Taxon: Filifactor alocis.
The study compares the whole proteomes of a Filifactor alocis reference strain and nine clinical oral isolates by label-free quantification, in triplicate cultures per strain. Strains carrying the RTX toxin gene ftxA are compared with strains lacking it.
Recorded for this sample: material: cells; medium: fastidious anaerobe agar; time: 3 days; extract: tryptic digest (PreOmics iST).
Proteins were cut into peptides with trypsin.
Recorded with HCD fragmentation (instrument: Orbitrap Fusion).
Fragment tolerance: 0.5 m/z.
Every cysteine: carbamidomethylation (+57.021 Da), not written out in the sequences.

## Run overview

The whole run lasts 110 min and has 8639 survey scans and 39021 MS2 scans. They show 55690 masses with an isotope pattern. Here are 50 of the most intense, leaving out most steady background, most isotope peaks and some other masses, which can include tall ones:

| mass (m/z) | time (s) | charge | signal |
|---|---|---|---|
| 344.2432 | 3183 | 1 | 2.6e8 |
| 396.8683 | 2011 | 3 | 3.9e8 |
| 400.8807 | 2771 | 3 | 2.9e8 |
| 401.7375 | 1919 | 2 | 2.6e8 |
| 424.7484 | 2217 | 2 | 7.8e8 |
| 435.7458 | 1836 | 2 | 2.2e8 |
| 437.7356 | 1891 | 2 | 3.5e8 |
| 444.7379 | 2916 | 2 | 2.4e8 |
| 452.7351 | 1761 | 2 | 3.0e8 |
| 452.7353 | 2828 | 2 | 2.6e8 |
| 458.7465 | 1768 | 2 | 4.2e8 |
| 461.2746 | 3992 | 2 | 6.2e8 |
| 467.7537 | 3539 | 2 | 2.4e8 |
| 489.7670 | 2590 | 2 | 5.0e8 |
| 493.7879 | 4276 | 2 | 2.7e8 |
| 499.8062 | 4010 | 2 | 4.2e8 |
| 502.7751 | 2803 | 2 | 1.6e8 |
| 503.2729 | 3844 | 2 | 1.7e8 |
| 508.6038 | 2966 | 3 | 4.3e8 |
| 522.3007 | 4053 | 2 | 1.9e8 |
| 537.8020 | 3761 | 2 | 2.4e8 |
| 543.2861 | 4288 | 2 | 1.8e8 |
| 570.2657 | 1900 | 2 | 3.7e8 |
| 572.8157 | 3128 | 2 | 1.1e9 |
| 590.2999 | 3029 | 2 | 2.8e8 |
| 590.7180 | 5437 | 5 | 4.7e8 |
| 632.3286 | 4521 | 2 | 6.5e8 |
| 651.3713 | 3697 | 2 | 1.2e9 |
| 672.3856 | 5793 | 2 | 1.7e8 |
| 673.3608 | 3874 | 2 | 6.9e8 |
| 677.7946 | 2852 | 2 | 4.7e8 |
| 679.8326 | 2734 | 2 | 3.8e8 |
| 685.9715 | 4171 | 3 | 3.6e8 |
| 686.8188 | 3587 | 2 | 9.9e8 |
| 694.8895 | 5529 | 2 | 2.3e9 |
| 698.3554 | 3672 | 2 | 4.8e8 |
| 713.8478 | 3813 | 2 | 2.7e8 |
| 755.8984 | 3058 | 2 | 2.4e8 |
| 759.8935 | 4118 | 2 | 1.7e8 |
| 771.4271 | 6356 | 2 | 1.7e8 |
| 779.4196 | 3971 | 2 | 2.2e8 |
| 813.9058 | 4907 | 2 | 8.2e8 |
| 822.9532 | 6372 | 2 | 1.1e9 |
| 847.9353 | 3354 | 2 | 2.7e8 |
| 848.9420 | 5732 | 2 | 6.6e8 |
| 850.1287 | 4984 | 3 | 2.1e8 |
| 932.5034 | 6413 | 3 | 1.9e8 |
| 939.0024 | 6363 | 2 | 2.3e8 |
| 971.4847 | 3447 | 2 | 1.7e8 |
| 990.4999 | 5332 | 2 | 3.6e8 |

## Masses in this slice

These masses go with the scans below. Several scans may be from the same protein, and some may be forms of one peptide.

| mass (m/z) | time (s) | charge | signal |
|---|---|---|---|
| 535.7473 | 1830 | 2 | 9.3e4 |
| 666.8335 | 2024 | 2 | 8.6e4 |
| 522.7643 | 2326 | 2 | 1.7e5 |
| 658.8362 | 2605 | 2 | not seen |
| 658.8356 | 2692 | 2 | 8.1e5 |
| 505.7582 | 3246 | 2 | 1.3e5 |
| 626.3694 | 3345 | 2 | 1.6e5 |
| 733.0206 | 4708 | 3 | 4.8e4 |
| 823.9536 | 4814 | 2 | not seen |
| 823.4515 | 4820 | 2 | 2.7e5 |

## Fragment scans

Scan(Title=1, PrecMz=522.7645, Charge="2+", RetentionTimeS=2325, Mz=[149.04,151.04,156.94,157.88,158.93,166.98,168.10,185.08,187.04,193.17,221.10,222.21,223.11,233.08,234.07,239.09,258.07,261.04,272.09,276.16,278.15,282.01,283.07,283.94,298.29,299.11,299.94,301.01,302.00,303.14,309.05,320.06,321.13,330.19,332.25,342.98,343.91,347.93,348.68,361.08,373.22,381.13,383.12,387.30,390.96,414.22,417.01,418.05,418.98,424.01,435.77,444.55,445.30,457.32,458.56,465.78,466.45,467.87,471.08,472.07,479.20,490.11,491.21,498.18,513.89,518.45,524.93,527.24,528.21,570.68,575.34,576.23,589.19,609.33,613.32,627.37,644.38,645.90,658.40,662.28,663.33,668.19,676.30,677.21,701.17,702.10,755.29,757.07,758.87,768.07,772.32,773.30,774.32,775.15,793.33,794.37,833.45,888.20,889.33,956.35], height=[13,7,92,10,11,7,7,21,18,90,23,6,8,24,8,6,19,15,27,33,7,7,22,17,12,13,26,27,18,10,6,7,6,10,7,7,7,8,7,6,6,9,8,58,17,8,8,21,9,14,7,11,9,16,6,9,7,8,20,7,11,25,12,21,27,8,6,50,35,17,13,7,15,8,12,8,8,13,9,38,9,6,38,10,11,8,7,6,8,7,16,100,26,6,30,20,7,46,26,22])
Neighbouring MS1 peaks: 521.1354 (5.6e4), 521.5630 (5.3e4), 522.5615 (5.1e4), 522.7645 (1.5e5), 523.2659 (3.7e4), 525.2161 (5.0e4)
Peak identities: 156.94 b2, 258.07 y2-H2O, 272.09 b3, 276.16 y2, 373.22 y3-H2O, 387.30 y7++, 390.96 y3, 490.11 y4, 513.89 precursor-H2O++, 589.19 y5, 676.30 y6, 677.21 y6 isotope, 755.29 y7-H2O, 773.30 y7, 774.32 y7 isotope, 888.20 y8, 889.33 y8 isotope
Ranked matches: {"GVDPSVVDEK": 0.99}

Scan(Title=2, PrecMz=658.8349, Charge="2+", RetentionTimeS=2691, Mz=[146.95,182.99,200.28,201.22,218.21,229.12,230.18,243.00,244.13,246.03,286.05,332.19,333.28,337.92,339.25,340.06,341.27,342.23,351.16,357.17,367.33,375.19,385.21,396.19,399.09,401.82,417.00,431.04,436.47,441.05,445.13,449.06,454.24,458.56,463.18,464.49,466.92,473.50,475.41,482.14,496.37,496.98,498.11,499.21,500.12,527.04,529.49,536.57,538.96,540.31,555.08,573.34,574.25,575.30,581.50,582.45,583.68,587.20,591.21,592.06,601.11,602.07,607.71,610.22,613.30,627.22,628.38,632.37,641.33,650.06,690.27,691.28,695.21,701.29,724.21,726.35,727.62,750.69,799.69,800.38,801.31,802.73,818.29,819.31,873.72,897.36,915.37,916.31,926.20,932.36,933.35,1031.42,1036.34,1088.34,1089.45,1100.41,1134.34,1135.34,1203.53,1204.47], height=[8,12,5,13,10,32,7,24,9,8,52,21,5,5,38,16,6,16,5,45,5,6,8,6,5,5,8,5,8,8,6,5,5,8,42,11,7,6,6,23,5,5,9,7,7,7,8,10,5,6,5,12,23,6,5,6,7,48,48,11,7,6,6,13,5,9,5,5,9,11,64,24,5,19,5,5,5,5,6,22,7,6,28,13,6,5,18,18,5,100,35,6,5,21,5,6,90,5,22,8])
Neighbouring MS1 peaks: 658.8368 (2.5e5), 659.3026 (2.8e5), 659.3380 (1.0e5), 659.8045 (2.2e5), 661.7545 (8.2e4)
Peak identities: 146.95 y1, 218.21 y2, 229.12 b2, 286.05 b3, 332.19 y3, 357.17 a4, 385.21 b4, 445.13 y4-H2O, 463.18 y4, 482.14 b5-NH3, 499.21 b5, 574.25 y5-NH3, 575.30 y5-NH3 isotope, 591.21 y5, 592.06 y5 isotope, 610.22 b6-NH3, 627.22 b6, 628.38 b6 isotope, 650.06 precursor-H2O++, 690.27 y6, 691.28 y6 isotope, 726.35 b7, 818.29 y7, 819.31 y7 isotope, 915.37 y8-NH3, 932.36 y8, 933.35 y8 isotope, 1031.42 y9, 1088.34 y10, 1089.45 y10 isotope, 1203.53 y11, 1204.47 y11 isotope
Ranked matches: {"LDGVNQVQMNAK": 0.99}

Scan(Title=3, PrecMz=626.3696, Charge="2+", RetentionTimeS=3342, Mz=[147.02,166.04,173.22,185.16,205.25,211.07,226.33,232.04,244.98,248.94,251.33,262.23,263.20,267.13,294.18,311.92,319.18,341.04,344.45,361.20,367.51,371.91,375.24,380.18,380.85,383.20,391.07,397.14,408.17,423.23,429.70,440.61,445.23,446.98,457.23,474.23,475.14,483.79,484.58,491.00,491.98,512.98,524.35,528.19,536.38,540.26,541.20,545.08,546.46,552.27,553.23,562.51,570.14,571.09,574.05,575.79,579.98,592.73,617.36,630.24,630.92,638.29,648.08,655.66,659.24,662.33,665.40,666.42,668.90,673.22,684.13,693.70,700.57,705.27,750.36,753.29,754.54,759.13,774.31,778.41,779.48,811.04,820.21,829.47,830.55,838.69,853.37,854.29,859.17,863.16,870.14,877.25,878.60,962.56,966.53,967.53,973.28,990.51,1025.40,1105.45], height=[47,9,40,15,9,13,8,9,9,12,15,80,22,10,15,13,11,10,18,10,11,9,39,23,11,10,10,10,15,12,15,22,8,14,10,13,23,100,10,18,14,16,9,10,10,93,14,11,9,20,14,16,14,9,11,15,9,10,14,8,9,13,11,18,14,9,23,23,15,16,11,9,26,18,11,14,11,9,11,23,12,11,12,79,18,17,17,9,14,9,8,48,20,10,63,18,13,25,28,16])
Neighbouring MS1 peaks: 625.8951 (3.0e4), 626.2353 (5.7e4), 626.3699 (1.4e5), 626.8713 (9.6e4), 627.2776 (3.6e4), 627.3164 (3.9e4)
Peak identities: 147.02 y1, 173.22 b2, 262.23 y2, 375.24 y3, 423.23 b4, 474.23 y4, 483.79 y8++, 540.26 y9++, 552.27 b5, 617.36 precursor-H2O++, 665.40 b6, 700.57 y6, 778.41 b7, 779.48 b7 isotope, 829.47 y7, 830.55 y7 isotope, 877.25 b8, 966.53 y8, 967.53 y8 isotope, 990.51 b9
Ranked matches: {"TAIHEILVIDK": 0.99}

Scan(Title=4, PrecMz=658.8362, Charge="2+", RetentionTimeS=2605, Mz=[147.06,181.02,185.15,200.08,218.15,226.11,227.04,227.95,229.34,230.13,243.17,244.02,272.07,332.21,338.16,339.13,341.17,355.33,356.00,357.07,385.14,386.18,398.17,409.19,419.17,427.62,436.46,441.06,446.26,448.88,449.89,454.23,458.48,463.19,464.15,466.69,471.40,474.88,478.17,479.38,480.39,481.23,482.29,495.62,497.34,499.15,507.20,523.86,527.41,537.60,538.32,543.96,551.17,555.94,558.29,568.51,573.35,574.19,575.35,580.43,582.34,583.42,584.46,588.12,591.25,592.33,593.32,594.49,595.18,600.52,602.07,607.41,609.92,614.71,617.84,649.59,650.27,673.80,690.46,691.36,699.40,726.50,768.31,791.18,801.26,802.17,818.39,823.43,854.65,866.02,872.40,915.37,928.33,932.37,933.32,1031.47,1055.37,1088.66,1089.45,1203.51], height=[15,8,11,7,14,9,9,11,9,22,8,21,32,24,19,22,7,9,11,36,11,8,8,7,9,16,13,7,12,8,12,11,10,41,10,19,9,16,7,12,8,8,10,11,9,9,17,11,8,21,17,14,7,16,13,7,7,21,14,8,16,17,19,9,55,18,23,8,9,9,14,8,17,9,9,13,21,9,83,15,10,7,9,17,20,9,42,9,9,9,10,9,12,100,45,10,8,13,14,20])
Same precursor as scan 2. Recurring here: that scan's y4, y5, y6, y7, y8, y9, y10 and y11.
Peak identities: 147.06 y1, 200.08 y2-H2O, 218.15 y2, 332.21 y3, 385.14 b4, 463.19 y4, 464.15 y4 isotope, 466.69 y8++, 482.29 b5-NH3, 499.15 b5, 573.35 y5-H2O, 574.19 y5-NH3, 591.25 y5, 592.33 y5 isotope, 690.46 y6, 691.36 y6 isotope, 726.50 b7, 818.39 y7, 915.37 y8-NH3, 932.37 y8, 933.32 y8 isotope, 1031.47 y9, 1088.66 y10, 1203.51 y11
Ranked matches: {"LDGVNQVQMNAK": 0.99}

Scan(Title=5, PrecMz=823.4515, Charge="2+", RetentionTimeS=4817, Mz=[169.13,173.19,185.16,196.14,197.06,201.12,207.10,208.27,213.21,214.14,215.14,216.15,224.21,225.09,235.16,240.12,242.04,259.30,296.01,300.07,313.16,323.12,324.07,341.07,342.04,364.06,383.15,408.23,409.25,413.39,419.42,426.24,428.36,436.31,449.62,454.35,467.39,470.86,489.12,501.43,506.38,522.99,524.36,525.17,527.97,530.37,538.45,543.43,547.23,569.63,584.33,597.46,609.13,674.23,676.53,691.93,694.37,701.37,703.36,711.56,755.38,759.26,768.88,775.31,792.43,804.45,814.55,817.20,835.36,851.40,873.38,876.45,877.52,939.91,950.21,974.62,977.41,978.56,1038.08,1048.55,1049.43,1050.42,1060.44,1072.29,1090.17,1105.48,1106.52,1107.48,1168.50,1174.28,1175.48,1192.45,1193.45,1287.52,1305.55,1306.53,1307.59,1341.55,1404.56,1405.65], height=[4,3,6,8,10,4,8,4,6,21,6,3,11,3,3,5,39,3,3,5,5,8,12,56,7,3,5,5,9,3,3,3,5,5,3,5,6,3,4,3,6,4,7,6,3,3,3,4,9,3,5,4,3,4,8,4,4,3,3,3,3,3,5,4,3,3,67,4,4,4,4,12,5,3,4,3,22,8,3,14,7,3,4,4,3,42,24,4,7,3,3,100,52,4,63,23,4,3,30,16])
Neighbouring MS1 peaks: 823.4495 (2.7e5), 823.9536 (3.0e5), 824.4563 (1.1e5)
Peak identities: 214.14 a2, 224.21 b2-H2O, 242.04 b2, 313.16 a3, 323.12 b3-H2O, 324.07 b3-NH3, 341.07 b3, 426.24 a4, 436.31 b4-H2O, 454.35 b4, 547.23 y4, 676.53 y5, 775.31 y6, 814.55 precursor-H2O++, 876.45 y7, 877.52 y7 isotope, 977.41 y8, 978.56 y8 isotope, 1048.55 y9, 1049.43 y9 isotope, 1105.48 y10, 1106.52 y10 isotope, 1192.45 y11, 1193.45 y11 isotope, 1287.52 y12-H2O, 1305.55 y12, 1306.53 y12 isotope, 1341.55 b13-NH3, 1404.56 y13, 1405.65 y13 isotope
Ranked matches: {"QLVISGATTVEQMIR": 0.99}

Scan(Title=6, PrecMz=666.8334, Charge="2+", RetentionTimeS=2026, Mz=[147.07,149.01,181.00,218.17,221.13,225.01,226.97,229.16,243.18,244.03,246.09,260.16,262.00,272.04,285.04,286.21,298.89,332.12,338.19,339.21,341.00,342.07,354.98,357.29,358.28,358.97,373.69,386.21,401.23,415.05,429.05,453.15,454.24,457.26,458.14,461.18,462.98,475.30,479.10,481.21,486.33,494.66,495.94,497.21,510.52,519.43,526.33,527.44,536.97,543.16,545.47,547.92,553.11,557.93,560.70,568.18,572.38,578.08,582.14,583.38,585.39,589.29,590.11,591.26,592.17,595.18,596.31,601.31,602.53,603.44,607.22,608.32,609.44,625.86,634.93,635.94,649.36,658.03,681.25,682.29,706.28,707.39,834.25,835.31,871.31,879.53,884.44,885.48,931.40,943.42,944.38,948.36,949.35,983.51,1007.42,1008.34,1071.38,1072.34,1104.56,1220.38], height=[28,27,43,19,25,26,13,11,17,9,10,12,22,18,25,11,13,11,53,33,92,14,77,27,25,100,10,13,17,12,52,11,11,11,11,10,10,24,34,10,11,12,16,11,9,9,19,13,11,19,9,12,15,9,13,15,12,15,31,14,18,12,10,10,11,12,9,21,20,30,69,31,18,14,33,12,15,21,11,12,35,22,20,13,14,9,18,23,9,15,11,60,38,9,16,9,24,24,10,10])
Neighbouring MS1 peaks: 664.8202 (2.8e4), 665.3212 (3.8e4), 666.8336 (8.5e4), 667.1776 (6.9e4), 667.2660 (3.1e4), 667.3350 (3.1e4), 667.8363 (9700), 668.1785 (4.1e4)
Relative to scan 4, the neutral mass is about 15.99 Da heavier. Shared peaks include scan 4's y1, y2 and y3. Moved by the same mass: that scan's y4 to 479.10, y5 to 607.22, y6 to 706.28, y7 to 834.25, y8 to 948.36.
Peak identities: 147.07 y1, 218.17 y2, 229.16 b2, 332.12 y3, 461.18 y4-H2O, 479.10 y4, 481.21 b5-H2O, 607.22 y5, 608.32 y5 isotope, 658.03 precursor-H2O++, 706.28 y6, 834.25 y7, 835.31 y7 isotope, 931.40 y8-NH3, 948.36 y8, 949.35 y8 isotope, 1104.56 y10
Ranked matches: {"LDGVNQVQM[Oxidation]NAK": 0.99}

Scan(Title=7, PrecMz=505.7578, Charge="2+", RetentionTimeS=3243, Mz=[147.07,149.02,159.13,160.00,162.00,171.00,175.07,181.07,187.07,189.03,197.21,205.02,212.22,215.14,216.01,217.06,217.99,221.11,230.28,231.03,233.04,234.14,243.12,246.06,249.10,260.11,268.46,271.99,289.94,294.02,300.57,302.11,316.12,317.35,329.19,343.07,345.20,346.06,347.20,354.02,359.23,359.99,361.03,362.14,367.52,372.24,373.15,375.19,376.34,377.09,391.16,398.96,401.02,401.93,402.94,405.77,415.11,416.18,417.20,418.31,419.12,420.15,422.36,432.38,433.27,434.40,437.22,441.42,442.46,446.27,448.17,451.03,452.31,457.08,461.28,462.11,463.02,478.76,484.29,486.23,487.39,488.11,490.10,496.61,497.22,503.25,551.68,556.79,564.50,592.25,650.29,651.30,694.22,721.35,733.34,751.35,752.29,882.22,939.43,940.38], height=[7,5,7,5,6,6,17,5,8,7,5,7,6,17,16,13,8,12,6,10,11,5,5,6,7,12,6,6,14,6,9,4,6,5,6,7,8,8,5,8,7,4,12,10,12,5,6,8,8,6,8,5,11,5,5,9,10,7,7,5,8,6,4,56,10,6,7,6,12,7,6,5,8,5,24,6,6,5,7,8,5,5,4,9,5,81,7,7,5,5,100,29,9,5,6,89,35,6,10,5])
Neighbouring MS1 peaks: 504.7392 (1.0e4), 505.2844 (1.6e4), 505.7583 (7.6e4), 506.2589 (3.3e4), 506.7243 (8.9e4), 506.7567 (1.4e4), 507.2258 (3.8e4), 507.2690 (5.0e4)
Peak identities: 175.07 y1, 260.11 b3, 343.07 b4-H2O, 345.20 y3, 361.03 b4, 376.34 y7++, 415.11 y4-NH3, 432.38 y4, 433.27 y4 isotope, 486.23 y5-NH3, 490.10 b5-H2O, 496.61 precursor-H2O++, 503.25 y5, 650.29 y6, 651.30 y6 isotope, 733.34 y7-H2O, 751.35 y7, 752.29 y7 isotope, 939.43 y9, 940.38 y9 isotope
Ranked matches: {"AGMTFASGLR": 0.99}

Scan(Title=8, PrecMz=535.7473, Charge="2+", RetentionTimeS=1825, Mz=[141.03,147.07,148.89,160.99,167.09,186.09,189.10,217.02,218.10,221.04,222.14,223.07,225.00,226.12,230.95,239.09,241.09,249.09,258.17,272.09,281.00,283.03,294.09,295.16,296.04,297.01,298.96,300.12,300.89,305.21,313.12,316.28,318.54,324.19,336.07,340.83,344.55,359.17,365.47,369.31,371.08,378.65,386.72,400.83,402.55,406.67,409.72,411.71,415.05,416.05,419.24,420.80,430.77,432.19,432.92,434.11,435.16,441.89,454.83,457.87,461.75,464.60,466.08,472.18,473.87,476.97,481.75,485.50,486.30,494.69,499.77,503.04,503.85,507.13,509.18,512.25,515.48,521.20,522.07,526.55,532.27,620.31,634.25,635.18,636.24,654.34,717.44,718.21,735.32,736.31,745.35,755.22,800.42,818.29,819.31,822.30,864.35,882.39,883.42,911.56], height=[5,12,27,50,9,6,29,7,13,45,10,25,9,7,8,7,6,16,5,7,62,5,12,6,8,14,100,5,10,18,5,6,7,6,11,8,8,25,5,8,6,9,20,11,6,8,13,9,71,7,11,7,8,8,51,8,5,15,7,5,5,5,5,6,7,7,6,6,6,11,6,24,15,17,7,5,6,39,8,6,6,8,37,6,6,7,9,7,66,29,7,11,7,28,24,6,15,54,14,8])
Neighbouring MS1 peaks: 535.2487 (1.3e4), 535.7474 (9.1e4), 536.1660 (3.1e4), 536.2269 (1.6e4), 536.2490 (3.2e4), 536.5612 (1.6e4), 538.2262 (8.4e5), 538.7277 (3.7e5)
Peak identities: 147.07 y1, 160.99 a2, 189.10 b2, 218.10 y2, 305.21 y3, 336.07 b3, 441.89 y8++, 521.20 y5, 522.07 y5 isotope, 532.27 b5-H2O, 634.25 y6, 635.18 y6 isotope, 735.32 y7, 736.31 y7 isotope, 864.35 y8-H2O, 882.39 y8, 883.42 y8 isotope
Ranked matches: {"GMM[Oxidation]TLSESAK": 0.99}

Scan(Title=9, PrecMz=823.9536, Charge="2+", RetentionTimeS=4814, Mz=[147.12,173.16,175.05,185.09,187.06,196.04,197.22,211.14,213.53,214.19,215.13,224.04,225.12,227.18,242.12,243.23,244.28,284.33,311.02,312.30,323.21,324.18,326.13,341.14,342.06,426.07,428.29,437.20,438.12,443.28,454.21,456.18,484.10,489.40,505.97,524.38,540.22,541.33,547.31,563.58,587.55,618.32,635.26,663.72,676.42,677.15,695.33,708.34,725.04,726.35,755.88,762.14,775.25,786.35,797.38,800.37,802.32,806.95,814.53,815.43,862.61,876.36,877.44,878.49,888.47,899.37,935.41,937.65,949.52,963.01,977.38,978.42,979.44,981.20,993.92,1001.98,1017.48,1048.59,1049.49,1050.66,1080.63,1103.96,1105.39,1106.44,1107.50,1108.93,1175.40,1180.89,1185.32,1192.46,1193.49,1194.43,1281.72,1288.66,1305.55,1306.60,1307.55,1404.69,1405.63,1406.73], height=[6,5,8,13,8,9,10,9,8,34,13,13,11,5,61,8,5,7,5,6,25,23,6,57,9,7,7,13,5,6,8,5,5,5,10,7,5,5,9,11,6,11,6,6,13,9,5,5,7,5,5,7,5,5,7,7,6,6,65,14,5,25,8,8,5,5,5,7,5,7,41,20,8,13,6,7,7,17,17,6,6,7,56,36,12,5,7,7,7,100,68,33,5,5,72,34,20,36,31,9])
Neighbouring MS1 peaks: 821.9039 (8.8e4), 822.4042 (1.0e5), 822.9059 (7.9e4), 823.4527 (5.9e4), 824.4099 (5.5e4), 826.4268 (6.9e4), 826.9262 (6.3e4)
Peak identities: 175.05 y1, 214.19 a2, 224.04 b2-H2O, 242.12 b2, 323.21 b3-H2O, 341.14 b3, 437.20 b4-NH3, 438.12 b4-NH3 isotope, 454.21 b4, 547.31 y4, 676.42 y5, 775.25 y6, 814.53 precursor-H2O++, 876.36 y7, 877.44 y7 isotope, 977.38 y8, 978.42 y8 isotope, 1048.59 y9, 1105.39 y10, 1106.44 y10 isotope, 1175.40 y11-NH3, 1192.46 y11, 1193.49 y11 isotope, 1288.66 y12-NH3, 1305.55 y12, 1306.60 y12 isotope, 1404.69 y13, 1405.63 y13 isotope
Ranked matches: {"QLVISGATTVEQMIR with an M+1 precursor": 0.99}

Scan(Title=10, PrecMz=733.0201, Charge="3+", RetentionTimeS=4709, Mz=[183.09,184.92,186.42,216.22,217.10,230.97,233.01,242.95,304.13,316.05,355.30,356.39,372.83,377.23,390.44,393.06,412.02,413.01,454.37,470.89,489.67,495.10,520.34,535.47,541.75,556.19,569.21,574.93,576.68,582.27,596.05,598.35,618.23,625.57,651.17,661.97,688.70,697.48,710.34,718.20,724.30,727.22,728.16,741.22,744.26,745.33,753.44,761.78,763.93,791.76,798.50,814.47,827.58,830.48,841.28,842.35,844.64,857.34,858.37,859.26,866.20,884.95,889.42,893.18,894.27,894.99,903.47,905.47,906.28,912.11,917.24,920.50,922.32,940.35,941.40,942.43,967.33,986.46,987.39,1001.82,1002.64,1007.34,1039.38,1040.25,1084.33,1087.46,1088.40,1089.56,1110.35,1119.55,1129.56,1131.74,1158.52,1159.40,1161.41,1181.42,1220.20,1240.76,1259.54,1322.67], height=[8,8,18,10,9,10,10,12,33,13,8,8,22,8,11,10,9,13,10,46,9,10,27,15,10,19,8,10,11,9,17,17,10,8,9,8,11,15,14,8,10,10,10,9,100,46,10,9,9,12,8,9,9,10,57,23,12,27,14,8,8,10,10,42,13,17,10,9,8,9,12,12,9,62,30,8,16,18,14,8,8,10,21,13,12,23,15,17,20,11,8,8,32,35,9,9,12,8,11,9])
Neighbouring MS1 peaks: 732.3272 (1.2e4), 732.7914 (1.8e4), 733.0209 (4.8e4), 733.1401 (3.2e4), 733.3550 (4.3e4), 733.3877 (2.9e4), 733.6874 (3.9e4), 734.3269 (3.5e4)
Peak identities: 304.13 y2, 470.89 b8++, 495.10 b4, 520.34 b9++, 556.19 b10++, 744.26 y6, 745.33 y6 isotope, 841.28 b7, 842.35 b7 isotope, 857.34 y7, 858.37 y7 isotope, 922.32 b8-H2O, 940.35 b8, 941.40 b8 isotope, 986.46 y8, 987.39 y8 isotope, 1039.38 b9, 1040.25 b9 isotope, 1087.46 y9, 1088.40 y9 isotope, 1158.52 y10
Ranked matches: {"HLEDMTNVVATEIPLDDER": 0.99}

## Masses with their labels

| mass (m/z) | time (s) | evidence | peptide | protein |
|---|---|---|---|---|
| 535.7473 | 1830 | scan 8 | GMM[Oxidation]TLSESAK | Type II/IV secretion system protein (D6GS70) |
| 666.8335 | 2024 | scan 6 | LDGVNQVQM[Oxidation]NAK | Type II/IV secretion system protein (D6GS70) |
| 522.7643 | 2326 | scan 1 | GVDPSVVDEK | polC |
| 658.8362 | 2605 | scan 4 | LDGVNQVQMNAK | Type II/IV secretion system protein (D6GS70) |
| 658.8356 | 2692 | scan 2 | LDGVNQVQMNAK | Type II/IV secretion system protein (D6GS70) |
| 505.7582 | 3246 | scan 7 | AGMTFASGLR | Type II/IV secretion system protein (D6GS70) |
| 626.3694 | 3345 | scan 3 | TAIHEILVIDK | Type II/IV secretion system protein (D6GS70) |
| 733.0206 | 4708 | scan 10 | HLEDMTNVVATEIPLDDER | polC |
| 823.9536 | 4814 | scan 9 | QLVISGATTVEQMIR with an M+1 precursor | Type II/IV secretion system protein (D6GS70) |
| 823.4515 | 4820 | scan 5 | QLVISGATTVEQMIR | Type II/IV secretion system protein (D6GS70) |

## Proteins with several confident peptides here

- Scans 1 and 10: 2 peptides of DNA polymerase III PolC-type (polC, D6GRA9). These scans cover residues 645-654 and 1073-1091 of its 1407 residues.
- Scans 2, 3, 4, 5, 6, 7, 8 and 9: 5 peptides of Type II/IV secretion system protein (HMPREF0389_00426, D6GS70). These scans cover residues 351-372, 492-502 and 525-549 of its 556 residues.